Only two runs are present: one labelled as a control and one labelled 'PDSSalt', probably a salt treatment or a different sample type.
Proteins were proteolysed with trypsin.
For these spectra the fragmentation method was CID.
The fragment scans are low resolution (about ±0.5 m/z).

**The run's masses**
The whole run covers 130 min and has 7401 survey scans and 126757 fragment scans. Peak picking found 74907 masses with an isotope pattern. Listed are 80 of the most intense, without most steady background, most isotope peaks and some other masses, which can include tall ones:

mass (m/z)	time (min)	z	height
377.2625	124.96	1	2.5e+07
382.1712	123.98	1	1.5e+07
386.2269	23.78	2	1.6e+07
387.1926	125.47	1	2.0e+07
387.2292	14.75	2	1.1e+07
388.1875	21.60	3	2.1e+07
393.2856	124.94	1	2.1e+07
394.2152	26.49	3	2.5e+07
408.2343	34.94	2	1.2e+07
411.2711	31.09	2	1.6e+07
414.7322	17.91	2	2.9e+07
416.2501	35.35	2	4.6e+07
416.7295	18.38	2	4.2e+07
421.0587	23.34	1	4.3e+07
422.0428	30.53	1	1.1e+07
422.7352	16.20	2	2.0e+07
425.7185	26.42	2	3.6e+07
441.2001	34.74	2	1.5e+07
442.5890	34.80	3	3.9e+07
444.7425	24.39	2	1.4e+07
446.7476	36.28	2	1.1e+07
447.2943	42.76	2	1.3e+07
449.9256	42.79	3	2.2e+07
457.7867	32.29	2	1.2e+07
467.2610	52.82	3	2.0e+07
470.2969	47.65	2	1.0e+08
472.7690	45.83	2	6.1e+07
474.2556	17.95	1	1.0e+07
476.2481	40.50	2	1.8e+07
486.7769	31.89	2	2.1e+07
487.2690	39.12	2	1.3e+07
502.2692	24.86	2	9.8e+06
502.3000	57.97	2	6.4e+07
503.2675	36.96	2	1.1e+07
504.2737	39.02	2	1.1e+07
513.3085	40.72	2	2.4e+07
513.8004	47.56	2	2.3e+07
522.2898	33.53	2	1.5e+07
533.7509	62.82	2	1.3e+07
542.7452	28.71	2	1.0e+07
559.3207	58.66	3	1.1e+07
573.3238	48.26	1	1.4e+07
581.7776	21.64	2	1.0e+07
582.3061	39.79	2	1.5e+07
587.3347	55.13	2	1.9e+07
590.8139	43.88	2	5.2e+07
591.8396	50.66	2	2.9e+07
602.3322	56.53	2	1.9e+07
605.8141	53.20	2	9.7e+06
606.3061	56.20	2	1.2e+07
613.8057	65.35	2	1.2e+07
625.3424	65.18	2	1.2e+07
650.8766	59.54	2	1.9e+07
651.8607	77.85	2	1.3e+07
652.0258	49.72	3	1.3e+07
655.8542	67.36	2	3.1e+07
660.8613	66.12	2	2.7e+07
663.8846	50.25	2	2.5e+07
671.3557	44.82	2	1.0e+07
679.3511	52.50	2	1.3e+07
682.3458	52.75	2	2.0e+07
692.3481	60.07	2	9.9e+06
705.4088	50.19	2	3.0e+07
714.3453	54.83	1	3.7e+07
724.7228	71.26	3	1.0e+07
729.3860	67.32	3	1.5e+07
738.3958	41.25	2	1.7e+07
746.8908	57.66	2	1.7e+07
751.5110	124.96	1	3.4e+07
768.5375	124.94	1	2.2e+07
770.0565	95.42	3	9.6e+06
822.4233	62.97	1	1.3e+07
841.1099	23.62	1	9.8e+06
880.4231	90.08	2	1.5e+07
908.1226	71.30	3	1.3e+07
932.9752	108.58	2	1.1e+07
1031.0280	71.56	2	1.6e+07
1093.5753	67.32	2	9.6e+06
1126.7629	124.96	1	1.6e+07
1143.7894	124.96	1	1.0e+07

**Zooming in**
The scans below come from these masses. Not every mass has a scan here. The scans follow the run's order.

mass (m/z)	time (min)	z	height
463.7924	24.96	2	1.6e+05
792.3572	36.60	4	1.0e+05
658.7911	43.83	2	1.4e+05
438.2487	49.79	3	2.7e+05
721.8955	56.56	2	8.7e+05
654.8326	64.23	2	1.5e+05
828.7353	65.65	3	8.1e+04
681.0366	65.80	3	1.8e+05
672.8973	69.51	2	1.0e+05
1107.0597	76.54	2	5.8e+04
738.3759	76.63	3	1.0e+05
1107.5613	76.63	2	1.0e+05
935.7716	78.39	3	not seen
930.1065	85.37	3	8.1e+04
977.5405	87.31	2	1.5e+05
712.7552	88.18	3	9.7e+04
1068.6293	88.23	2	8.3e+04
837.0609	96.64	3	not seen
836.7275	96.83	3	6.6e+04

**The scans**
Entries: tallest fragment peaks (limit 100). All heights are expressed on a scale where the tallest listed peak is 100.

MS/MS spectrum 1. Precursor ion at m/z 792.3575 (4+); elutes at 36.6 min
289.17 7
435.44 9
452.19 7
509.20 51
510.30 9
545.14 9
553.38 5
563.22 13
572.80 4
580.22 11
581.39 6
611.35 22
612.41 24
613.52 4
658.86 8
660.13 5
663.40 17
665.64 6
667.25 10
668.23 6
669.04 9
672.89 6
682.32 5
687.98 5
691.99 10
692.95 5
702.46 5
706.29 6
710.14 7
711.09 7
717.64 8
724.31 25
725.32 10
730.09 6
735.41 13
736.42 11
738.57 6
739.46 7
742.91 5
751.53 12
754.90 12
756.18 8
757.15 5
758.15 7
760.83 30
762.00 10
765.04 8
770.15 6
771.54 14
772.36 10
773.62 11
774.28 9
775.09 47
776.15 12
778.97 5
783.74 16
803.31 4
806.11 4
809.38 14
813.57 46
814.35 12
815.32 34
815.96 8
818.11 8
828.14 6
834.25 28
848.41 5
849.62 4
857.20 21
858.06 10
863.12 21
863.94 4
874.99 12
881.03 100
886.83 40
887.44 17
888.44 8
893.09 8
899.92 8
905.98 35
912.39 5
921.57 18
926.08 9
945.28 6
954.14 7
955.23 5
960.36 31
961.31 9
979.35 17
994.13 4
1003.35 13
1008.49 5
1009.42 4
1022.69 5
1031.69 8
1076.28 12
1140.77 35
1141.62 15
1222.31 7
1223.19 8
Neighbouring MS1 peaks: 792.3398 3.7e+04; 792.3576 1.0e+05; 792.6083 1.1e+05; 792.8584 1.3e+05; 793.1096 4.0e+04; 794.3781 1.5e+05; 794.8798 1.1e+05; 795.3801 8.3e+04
Fragment annotation:
289.17	y3+
452.19	y4+
509.20	y5+
510.30	y5+ iso1
563.22	y6-NH3+
580.22	y6+
667.25	y7+
691.99	b13++
706.29	y8-H2O+
724.31	y8+
725.32	y8+ iso1
735.41	b14++
760.83	b22+++
771.54	y16++
813.57	b15++
815.32	b23+++
834.25	b24+++
886.83	b26+++
887.44	y9+
888.44	y9+ iso1
893.09	y18++
905.98	b27+++
921.57	y19++
926.08	b17++
960.36	b28+++
979.35	b29+++
1031.69	y21++
1076.28	b21++
1140.77	b22++
Possible sequences: {"KPQVEESYGSGYGSRPQGGGEEYGSAGYGGR": 0.99}

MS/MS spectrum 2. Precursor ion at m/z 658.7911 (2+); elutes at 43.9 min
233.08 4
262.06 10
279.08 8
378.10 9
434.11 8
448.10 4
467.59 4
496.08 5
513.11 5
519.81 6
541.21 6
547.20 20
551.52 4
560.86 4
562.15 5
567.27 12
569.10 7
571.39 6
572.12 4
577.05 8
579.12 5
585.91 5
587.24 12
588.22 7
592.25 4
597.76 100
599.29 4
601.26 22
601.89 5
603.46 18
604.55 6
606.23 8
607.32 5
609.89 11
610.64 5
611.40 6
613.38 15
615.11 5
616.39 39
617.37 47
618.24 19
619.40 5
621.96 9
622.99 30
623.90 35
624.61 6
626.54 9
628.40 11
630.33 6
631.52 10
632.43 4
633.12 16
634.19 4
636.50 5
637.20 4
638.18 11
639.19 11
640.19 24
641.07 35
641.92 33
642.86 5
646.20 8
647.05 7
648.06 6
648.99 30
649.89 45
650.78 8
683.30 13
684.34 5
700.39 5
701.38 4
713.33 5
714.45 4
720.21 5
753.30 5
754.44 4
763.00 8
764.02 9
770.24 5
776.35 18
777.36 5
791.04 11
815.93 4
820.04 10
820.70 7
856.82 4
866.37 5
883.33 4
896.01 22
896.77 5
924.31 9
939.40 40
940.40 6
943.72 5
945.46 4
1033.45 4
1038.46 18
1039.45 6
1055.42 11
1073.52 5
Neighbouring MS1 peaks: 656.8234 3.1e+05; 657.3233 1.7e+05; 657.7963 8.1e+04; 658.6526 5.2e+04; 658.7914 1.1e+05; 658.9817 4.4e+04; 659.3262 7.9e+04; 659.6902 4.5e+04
Fragment annotation:
262.06	y2+
279.08	b2+
378.10	b3+
434.11	y4+
541.21	b4+
547.20	y5+
637.20	b5-H2O+
638.18	b5-NH3+
649.89	prec-H2O++
753.30	b6-NH3+
770.24	b6+
776.35	y7+
777.36	y7+ iso1
866.37	b7-NH3+
883.33	b7+
939.40	y8+
1038.46	y9+
1039.45	y9+ iso1
1055.42	b9+
Possible sequences: {"YDVYNDLGDSR": 0.99}

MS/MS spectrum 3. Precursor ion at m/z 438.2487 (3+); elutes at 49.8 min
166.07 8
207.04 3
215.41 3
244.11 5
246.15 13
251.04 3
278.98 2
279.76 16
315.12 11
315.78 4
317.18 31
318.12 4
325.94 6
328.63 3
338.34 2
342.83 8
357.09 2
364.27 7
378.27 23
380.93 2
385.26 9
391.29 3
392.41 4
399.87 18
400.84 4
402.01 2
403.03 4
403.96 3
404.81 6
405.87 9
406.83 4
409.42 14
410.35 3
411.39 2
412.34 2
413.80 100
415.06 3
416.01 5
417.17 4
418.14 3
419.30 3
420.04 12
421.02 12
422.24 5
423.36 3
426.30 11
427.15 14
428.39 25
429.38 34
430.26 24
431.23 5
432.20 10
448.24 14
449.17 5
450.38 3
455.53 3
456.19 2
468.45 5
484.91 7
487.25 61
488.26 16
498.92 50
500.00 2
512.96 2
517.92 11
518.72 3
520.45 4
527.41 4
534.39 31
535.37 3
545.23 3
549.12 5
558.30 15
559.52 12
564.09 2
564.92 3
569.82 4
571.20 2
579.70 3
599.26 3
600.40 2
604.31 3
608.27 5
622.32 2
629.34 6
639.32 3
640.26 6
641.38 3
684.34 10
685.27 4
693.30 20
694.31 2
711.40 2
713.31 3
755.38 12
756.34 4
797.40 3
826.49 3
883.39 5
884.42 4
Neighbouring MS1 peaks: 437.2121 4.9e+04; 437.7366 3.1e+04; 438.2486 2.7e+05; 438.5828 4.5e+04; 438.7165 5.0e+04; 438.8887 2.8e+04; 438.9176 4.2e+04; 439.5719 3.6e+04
Fragment annotation:
246.15	y2+
279.76	y6++
315.12	y7++
317.18	y3+
342.83	b6++
378.27	b7++
413.80	b8++
430.26	y4+
431.23	y4+ iso1
432.20	prec-H2O+++
487.25	y5+
488.26	y5+ iso1
498.92	b10++
534.39	b11++
558.30	y6+
571.20	b5+
629.34	y7+
684.34	b6+
685.27	b6+ iso1
755.38	b7+
756.34	b7+ iso1
826.49	b8+
883.39	b9+
Possible sequences: {"GLRDEIAAGIAAR": 0.99}

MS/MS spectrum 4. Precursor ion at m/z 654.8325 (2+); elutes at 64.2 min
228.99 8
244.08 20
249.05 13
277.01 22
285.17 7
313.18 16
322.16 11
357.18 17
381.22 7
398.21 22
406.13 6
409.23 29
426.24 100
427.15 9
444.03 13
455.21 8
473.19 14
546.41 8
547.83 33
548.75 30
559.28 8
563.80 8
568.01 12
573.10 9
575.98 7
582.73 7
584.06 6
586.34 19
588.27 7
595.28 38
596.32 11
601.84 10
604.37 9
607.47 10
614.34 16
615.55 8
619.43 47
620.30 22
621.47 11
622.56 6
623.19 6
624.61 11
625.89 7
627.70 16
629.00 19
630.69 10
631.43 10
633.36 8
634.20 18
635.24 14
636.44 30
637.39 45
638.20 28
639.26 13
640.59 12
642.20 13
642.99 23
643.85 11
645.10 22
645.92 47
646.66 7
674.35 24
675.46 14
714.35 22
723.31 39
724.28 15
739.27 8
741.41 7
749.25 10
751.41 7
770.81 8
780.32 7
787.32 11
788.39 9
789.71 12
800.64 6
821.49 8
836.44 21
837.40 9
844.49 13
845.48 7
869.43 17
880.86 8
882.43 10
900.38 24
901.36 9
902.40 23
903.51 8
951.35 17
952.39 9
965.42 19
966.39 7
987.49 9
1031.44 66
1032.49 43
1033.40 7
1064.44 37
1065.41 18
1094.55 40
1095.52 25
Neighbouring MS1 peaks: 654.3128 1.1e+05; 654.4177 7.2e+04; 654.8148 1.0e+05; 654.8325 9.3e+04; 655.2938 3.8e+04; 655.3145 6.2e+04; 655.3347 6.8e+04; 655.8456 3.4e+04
Fragment annotation:
322.16	y2+
409.23	y3+
455.21	b4-H2O+
473.19	b4+
547.83	y8++
586.34	b5+
595.28	y4+
596.32	y4+ iso1
604.37	y9++
645.92	prec-H2O++
714.35	b6+
723.31	y5+
724.28	y5+ iso1
836.44	y6+
837.40	y6+ iso1
882.43	b7-H2O+
900.38	b7+
901.36	b7+ iso1
965.42	y7+
966.39	y7+ iso1
987.49	b8+
1094.55	y8+
1095.52	y8+ iso1
Possible sequences: {"TLEEIQWSFR": 0.99}

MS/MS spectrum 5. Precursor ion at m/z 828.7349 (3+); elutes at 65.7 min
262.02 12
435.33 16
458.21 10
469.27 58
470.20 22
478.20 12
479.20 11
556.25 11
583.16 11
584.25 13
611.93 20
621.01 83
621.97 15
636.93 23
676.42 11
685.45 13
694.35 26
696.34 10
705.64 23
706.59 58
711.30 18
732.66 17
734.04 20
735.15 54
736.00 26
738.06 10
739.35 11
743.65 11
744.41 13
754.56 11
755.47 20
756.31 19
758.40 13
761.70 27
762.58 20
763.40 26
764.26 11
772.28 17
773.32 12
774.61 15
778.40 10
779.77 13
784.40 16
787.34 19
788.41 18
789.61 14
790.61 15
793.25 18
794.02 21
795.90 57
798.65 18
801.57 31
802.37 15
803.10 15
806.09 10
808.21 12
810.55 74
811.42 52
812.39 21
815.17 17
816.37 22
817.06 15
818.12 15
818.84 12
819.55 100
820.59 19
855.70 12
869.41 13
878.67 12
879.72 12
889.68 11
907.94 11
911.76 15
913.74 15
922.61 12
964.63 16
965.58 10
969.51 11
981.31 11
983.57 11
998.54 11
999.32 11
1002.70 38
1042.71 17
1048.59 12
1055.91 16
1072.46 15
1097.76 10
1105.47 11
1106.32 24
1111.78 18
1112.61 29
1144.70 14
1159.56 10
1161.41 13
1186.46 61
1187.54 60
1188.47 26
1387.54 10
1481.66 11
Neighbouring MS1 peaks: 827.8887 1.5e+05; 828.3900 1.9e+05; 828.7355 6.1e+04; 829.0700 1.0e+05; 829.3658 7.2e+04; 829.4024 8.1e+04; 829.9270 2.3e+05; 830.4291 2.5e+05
Fragment annotation:
262.02	y2+
458.21	b5+
636.93	y12++
694.35	y13++
739.35	y7-NH3+
795.90	y23+++
907.94	y17++
964.63	y18++
998.54	b10+
1042.71	y20++
1097.76	b11+
1144.70	y22++
1387.54	y13+
Possible sequences: {"VPGFGVITNIVN(deam)GGIEC(cam)GHGQDSR": 0.75, "none of these": 0.25}

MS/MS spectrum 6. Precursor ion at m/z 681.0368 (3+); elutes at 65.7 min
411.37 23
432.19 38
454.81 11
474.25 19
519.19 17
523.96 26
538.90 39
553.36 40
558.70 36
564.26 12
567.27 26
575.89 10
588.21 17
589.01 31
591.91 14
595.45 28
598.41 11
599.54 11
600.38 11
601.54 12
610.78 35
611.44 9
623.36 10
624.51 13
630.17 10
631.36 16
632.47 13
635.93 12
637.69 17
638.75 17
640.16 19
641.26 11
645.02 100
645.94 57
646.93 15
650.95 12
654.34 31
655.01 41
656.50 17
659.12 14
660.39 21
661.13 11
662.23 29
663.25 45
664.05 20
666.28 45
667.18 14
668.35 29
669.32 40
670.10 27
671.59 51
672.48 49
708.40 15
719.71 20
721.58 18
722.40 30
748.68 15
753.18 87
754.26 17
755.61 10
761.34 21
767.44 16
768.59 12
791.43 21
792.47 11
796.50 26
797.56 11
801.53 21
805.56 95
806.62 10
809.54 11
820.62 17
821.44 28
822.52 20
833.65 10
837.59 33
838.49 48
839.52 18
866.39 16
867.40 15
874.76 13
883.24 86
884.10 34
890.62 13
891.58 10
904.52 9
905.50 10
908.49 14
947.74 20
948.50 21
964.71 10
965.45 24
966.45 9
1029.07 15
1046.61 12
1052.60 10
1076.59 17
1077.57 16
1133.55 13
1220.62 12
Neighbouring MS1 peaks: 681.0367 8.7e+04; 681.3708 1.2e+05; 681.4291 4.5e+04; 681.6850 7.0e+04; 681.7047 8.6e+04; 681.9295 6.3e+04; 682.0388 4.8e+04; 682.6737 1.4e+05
Fragment annotation:
411.37	b8++
432.19	y4+
454.81	b9++
519.19	y5+
538.90	y10++
567.27	y11++
588.21	b12++
610.78	y12++
623.36	b6+
645.02	b13++
660.39	y13++
666.28	y6+
667.18	y6+ iso1
722.40	b7+
753.18	y7+
754.26	y7+ iso1
767.44	y15++
805.56	b16++
821.44	b8+
866.39	y8+
883.24	b18++
908.49	b9+
965.45	b10+
966.45	b10+ iso1
1076.59	y10+
1133.55	y11+
1220.62	y12+
Possible sequences: {"HLVASDVVSGPLISFSGVEK": 0.99}

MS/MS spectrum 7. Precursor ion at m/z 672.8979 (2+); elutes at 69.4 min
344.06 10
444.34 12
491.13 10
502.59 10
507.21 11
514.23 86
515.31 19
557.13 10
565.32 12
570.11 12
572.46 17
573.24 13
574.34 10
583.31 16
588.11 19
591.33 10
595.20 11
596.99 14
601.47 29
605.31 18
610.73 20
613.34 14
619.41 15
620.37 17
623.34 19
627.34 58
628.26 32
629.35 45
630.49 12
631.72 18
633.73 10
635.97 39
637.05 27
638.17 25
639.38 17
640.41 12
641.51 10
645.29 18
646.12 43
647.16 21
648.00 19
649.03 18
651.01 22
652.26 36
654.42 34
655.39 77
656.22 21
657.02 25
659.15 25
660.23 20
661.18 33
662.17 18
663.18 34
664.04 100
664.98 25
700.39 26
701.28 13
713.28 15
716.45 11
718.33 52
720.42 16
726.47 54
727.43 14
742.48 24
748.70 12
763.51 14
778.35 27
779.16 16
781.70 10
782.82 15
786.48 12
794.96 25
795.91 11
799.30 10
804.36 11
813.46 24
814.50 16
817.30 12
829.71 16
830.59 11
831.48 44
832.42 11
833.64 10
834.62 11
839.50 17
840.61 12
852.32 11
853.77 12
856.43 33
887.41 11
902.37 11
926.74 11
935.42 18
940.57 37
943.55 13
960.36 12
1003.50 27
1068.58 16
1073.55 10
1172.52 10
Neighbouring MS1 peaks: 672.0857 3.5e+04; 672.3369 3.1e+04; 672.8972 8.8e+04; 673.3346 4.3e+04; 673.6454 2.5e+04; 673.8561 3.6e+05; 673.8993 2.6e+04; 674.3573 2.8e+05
Fragment annotation:
514.23	y4+
515.31	y4+ iso1
591.33	y11++ or a6+
619.41	b6+
627.34	y5+
664.04	prec-H2O++
700.39	b7-H2O+
701.28	b7-H2O+ iso1
718.33	b7+
726.47	y6+
727.43	y6+ iso1
813.46	b8-H2O+
814.50	b8-H2O+ iso1
831.48	b8+
832.42	b8+ iso1
839.50	y7+
940.57	y8+
1068.58	y10+
Possible sequences: {"YLGATLVLPEIR": 0.99}

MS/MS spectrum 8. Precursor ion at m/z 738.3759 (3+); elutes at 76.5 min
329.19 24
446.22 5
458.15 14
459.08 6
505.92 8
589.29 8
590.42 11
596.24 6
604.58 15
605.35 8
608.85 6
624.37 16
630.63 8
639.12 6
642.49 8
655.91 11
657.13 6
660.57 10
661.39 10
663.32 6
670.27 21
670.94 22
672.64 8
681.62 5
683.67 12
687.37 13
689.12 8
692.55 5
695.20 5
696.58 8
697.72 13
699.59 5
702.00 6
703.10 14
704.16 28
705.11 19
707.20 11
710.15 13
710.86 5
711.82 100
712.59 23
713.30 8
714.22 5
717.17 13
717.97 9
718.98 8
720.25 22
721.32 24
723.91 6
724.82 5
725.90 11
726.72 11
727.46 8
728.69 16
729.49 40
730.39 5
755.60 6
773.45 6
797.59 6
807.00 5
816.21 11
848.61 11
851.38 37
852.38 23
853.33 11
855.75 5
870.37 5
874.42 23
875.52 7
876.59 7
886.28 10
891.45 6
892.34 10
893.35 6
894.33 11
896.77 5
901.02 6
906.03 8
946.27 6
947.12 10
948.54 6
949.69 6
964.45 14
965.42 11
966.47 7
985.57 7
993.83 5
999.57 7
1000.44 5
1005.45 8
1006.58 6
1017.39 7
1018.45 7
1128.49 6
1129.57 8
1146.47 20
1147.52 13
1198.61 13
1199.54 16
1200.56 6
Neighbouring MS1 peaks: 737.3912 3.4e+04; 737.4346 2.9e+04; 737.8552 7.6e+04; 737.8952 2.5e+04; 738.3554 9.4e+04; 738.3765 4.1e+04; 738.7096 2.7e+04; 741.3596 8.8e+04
Fragment annotation:
505.92	y10++
670.27	y13++
704.16	b7+
720.25	y14++
755.60	y15++
848.61	y17++
874.42	b9+
875.52	b9+ iso1
906.03	y18++
1005.45	b10+
1006.58	b10+ iso1
Possible sequences: {"GFVVDGEAVMPTPEEVVAAAPK": 0.90}

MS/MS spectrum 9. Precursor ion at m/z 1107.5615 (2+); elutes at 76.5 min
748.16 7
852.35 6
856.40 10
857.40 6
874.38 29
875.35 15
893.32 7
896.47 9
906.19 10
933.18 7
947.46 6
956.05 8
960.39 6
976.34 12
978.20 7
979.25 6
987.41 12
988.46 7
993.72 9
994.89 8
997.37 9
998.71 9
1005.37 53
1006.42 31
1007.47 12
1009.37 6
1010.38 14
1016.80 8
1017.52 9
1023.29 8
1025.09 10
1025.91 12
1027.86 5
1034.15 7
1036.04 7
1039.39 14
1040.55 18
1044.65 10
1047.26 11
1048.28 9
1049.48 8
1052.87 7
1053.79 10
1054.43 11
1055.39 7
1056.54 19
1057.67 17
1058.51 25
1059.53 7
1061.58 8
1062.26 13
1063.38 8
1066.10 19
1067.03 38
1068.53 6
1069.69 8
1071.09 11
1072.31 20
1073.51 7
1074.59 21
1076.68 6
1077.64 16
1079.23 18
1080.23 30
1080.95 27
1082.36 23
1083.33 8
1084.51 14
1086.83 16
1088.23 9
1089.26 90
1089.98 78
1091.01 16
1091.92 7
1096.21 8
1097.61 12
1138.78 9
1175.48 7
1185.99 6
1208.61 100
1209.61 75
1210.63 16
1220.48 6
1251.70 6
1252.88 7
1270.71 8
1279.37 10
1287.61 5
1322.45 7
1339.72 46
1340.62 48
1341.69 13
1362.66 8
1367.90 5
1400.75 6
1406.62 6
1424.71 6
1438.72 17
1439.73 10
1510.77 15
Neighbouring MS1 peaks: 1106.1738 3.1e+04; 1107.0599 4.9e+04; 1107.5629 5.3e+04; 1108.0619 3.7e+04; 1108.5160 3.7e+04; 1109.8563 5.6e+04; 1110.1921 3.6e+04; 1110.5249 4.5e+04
Fragment annotation:
856.40	b9-H2O+
874.38	b9+
875.35	b9+ iso1
896.47	y9-NH3+
987.41	b10-H2O+
1005.37	b10+
1006.42	b10+ iso1
1010.38	y10+
1084.51	b11-H2O+
1208.61	y12+
1209.61	y12+ iso1
1339.72	y13+
1340.62	y13+ iso1
1438.72	y14+
1439.73	y14+ iso1
Possible sequences: {"GFVVDGEAVMPTPEEVVAAAPK selected as M+1": 0.60, "none of these": 0.40}

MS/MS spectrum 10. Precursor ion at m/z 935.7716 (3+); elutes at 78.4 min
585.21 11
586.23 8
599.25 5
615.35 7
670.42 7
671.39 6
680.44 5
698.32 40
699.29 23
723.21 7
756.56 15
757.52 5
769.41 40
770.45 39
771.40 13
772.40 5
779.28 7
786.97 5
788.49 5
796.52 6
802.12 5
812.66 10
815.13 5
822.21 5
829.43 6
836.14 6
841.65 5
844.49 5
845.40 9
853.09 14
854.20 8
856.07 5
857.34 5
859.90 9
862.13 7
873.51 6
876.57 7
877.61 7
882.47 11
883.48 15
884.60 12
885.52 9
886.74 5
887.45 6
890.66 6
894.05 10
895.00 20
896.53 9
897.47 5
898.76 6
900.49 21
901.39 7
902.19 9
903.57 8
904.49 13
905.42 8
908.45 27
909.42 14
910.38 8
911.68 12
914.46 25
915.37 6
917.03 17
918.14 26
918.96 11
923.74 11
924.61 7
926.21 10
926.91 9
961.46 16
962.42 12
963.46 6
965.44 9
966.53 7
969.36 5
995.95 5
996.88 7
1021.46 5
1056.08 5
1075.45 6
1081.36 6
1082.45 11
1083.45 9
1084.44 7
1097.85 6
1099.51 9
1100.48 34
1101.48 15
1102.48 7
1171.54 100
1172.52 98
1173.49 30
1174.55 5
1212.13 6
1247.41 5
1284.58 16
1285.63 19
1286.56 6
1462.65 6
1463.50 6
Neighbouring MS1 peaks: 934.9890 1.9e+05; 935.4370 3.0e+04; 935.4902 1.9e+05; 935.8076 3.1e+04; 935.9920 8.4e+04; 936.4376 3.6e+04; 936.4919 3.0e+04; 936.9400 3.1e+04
Fragment annotation:
585.21	b5+
788.49	y13++
853.09	b15++
857.34	y7+
895.00	y15++
914.46	y8+
915.37	y8+ iso1
965.44	b17-H2O++
1082.45	y9-H2O+
1083.45	y9-H2O+ iso1
1100.48	y9+
1101.48	y9+ iso1
1171.54	b20++
1247.41	y10+
1462.65	y12+
1463.50	y12+ iso1
Possible sequences: {"LRAEDVQGM(ox)NVLTNFWGMDFTTDK selected as M+1": 0.90}

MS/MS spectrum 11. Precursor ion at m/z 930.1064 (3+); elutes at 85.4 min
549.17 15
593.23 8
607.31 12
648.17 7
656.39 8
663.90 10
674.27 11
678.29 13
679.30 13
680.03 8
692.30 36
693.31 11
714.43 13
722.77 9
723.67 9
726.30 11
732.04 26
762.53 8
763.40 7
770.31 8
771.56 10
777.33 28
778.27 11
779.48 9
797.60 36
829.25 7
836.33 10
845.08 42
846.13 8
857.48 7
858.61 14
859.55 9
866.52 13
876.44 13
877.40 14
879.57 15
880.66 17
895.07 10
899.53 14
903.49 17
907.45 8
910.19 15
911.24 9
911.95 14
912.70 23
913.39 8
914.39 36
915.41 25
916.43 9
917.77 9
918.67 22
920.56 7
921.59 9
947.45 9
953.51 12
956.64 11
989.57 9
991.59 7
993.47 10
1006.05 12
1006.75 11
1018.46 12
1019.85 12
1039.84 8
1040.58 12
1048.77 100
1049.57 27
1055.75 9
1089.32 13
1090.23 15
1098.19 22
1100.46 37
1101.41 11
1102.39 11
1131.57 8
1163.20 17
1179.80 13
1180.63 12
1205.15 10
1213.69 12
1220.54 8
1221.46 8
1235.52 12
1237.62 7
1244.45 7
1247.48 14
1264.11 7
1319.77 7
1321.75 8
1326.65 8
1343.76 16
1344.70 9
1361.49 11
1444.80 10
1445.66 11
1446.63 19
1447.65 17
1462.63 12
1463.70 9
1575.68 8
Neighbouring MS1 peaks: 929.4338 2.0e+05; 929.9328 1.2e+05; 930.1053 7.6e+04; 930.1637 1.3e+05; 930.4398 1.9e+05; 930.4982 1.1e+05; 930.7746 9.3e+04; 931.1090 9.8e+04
Fragment annotation:
593.23	y5-H2O+
607.31	b11++
663.90	b12++
714.43	b13++
726.30	y6+
732.04	y12++
771.56	b14++
845.08	b15++
857.48	y7+
895.07	y15++
914.39	y8+
915.41	y8+ iso1
1100.46	y9+
1101.41	y9+ iso1
1163.20	b20++
1213.69	b11+ or b21++
1247.48	y10+
1264.11	b22++
1321.75	b23++
1326.65	b12+
1361.49	y11+
1462.63	y12+
1463.70	y12+ iso1
1575.68	y13+
Possible sequences: {"LRAEDVQGMNVLTNFWGMDFTTDK": 0.99}

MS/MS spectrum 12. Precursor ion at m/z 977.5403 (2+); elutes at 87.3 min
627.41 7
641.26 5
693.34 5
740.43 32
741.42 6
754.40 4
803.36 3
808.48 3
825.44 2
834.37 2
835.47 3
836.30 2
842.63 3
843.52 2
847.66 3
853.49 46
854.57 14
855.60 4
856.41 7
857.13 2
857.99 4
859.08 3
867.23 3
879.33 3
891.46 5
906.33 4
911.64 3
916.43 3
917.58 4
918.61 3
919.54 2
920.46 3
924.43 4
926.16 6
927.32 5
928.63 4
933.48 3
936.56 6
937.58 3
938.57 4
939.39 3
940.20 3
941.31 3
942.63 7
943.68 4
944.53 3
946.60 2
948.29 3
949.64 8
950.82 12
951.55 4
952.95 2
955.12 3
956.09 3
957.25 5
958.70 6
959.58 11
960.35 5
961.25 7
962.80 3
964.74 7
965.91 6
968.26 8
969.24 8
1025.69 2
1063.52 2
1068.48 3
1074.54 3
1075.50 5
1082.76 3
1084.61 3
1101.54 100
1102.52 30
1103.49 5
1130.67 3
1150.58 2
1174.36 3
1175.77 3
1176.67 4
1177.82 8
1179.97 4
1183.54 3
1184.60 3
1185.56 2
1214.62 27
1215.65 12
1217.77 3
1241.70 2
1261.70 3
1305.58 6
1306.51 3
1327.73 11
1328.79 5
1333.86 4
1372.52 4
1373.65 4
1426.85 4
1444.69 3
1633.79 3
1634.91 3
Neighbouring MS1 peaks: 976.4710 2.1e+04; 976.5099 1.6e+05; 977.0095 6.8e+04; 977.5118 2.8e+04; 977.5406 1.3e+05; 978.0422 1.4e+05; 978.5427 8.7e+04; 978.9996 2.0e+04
Fragment annotation:
627.41	b6+
740.43	b7+
741.42	b7+ iso1
835.47	b8-H2O+
853.49	b8+
854.57	b8+ iso1
891.46	y8+
969.24	prec-NH3++
1101.54	y10+
1102.52	y10+ iso1
1177.82	b11+
1214.62	y11+
1215.65	y11+ iso1
1327.73	y12+
1328.79	y12+ iso1
1426.85	y13+
Possible sequences: {"AVIDEVLLPLNLDDISSK": 0.99}

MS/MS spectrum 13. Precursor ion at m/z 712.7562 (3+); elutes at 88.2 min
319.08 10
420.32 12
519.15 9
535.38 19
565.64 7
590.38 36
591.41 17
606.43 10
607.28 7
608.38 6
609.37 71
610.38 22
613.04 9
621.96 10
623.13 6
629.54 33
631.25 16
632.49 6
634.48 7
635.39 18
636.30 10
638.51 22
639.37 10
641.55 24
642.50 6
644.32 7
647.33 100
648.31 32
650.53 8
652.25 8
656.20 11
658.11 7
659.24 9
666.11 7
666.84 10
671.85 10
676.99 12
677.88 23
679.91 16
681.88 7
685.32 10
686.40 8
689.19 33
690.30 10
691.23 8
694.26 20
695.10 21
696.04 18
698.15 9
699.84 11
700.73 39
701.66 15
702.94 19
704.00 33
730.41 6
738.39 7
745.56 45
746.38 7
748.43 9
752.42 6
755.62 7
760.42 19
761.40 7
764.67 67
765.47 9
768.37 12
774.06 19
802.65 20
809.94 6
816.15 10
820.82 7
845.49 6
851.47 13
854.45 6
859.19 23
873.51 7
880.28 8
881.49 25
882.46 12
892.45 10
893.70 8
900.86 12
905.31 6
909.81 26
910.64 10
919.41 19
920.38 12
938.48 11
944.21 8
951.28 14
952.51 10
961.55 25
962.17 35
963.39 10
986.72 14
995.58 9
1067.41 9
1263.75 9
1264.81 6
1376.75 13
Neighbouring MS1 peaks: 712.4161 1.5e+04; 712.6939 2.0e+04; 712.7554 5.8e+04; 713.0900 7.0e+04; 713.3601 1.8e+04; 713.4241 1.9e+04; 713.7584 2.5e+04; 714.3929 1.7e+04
Fragment annotation:
319.08	y3+
420.32	y4+
535.38	y11++
590.38	y6+
609.37	b6+
610.38	b6+ iso1
634.48	y13-H2O++
647.33	y7+
648.31	y7+ iso1
689.19	b13++
699.84	y14++
738.39	b7+
745.56	b14++
760.42	y8+
761.40	y8+ iso1
764.67	y15++
774.06	b15++
802.65	b16++
820.82	y16++
851.47	b8+
859.19	b17++
873.51	y9+
909.81	b18++
938.48	b9+
951.28	b19-H2O++
961.55	y19++
986.72	b20-H2O++
995.58	b20++
1067.41	b10+
1263.75	b12+
1264.81	b12+ iso1
1376.75	b13+
Possible sequences: {"LTPLAIELSEPVILGGLTTAK": 0.99}

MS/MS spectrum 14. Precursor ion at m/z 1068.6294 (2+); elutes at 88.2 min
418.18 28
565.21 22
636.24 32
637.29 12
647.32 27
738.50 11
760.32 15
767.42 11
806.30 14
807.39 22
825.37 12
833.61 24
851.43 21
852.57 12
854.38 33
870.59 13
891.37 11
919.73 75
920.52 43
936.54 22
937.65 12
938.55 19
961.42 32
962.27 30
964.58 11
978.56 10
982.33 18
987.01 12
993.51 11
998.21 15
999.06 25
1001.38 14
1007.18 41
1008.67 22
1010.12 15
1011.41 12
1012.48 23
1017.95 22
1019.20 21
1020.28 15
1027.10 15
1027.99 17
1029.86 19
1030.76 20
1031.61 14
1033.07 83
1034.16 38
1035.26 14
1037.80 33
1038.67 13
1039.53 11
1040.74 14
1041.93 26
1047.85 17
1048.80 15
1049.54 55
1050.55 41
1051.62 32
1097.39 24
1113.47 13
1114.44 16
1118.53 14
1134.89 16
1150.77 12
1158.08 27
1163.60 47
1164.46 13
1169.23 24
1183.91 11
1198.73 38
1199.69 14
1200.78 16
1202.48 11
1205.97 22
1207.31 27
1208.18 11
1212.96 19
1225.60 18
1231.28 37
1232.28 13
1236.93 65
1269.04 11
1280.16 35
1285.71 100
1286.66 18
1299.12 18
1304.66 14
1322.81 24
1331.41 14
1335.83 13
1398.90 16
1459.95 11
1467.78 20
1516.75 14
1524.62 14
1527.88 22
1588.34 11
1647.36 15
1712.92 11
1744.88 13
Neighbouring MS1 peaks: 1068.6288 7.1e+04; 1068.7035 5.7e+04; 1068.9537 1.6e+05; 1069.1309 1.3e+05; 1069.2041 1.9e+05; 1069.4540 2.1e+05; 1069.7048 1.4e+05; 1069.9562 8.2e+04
The same neutral mass as scan 13, at another charge and at about the same time. Recurring here: that scan's b7+, b8+, b9+, y7+, y8+ and y19++.
Fragment annotation:
647.32	y7+
738.50	b7+
760.32	y8+
833.61	b8-H2O+
851.43	b8+
852.57	b8+ iso1
938.55	b9+
961.42	y19++
1049.54	b10-H2O+
1050.55	b10-H2O+ iso1
1198.73	y12+
1199.69	y12+ iso1
1285.71	y13+
1286.66	y13+ iso1
1398.90	y14+
1527.88	y15+
Possible sequences: {"LTPLAIELSEPVILGGLTTAK": 0.90}

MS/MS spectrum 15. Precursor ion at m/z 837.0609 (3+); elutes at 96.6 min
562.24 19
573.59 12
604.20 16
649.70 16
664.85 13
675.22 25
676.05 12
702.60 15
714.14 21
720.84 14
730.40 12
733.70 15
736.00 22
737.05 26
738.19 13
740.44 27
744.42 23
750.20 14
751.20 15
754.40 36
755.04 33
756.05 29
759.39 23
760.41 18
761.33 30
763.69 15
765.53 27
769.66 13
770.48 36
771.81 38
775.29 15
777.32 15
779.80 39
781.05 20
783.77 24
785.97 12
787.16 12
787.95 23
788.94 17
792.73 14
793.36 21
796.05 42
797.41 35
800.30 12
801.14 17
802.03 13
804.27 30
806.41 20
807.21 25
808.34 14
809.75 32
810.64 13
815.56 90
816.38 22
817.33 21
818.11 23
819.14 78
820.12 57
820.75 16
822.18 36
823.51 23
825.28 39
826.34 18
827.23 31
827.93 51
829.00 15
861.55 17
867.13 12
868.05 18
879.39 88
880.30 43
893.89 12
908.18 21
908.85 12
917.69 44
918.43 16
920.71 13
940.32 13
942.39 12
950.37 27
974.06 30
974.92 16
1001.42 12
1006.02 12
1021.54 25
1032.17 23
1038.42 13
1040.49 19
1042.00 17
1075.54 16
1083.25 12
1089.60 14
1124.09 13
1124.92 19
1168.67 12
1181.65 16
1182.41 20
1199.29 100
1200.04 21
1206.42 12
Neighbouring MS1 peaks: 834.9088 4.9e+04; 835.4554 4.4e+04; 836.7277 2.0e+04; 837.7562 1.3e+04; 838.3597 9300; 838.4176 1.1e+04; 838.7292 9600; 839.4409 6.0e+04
Fragment annotation:
562.24	y5+
675.22	y6+
676.05	y6+ iso1
744.42	b13++
779.80	b14++
815.56	b15++
822.18	y7+
879.39	y8+
880.30	y8+ iso1
917.69	b17++
950.37	y9+
974.06	b18++
1021.54	y10+
1124.09	b21++
1181.65	b22++
Possible sequences: {"RDYADLTAYFAEAAAGFLNDADK selected as M+1": 0.90}

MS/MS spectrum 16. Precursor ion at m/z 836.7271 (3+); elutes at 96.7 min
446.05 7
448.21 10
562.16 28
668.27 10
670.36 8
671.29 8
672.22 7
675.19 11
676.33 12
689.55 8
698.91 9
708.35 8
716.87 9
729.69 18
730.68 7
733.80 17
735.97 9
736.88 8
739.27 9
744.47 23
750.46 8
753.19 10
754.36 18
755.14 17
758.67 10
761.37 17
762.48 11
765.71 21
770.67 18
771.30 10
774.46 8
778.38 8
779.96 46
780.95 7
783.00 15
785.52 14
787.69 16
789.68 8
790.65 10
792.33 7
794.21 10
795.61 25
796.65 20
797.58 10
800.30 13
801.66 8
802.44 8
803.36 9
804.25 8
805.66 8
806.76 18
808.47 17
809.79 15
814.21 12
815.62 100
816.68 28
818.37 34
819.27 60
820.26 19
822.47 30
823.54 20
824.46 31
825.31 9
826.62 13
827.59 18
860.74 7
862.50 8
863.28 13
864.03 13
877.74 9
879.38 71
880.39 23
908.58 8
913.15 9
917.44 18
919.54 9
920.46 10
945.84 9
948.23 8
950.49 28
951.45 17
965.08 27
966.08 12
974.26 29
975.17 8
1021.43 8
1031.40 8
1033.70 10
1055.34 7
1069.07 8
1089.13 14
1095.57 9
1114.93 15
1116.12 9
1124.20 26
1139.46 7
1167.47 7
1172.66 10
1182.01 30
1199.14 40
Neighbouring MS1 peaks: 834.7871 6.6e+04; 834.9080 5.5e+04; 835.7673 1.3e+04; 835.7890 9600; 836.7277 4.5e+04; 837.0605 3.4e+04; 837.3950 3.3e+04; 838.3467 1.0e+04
Fragment annotation:
448.21	y4+
562.16	y5+
675.19	y6+
744.47	b13++
779.96	b14++
815.62	b15++
818.37	b7-NH3+
822.47	y7+
823.54	y7+ iso1
879.38	y8+
880.39	y8+ iso1
917.44	b17++
950.49	y9+
951.45	y9+ iso1
974.26	b18++
1021.43	y10+
1124.20	b21++
Possible sequences: {"RDYADLTAYFAEAAAGFLNDADK": 0.99}

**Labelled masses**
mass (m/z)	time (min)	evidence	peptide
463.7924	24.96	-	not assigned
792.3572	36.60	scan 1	KPQVEESYGSGYGSRPQGGGEEYGSAGYGGR
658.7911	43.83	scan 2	YDVYNDLGDSR
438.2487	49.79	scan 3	GLRDEIAAGIAAR
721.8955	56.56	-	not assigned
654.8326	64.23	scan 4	TLEEIQWSFR
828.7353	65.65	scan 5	VPGFGVITNIVN(deam)GGIEC(cam)GHGQDSR (uncertain)
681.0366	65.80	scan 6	HLVASDVVSGPLISFSGVEK
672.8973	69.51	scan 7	YLGATLVLPEIR
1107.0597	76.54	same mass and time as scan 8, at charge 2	GFVVDGEAVMPTPEEVVAAAPK
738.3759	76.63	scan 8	GFVVDGEAVMPTPEEVVAAAPK
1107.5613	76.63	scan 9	GFVVDGEAVMPTPEEVVAAAPK selected as M+1 (uncertain)
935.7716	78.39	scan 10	LRAEDVQGM(ox)NVLTNFWGMDFTTDK selected as M+1
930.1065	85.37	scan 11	LRAEDVQGMNVLTNFWGMDFTTDK
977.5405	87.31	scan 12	AVIDEVLLPLNLDDISSK
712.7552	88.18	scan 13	LTPLAIELSEPVILGGLTTAK
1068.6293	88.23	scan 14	LTPLAIELSEPVILGGLTTAK
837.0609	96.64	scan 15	RDYADLTAYFAEAAAGFLNDADK selected as M+1
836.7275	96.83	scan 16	RDYADLTAYFAEAAAGFLNDADK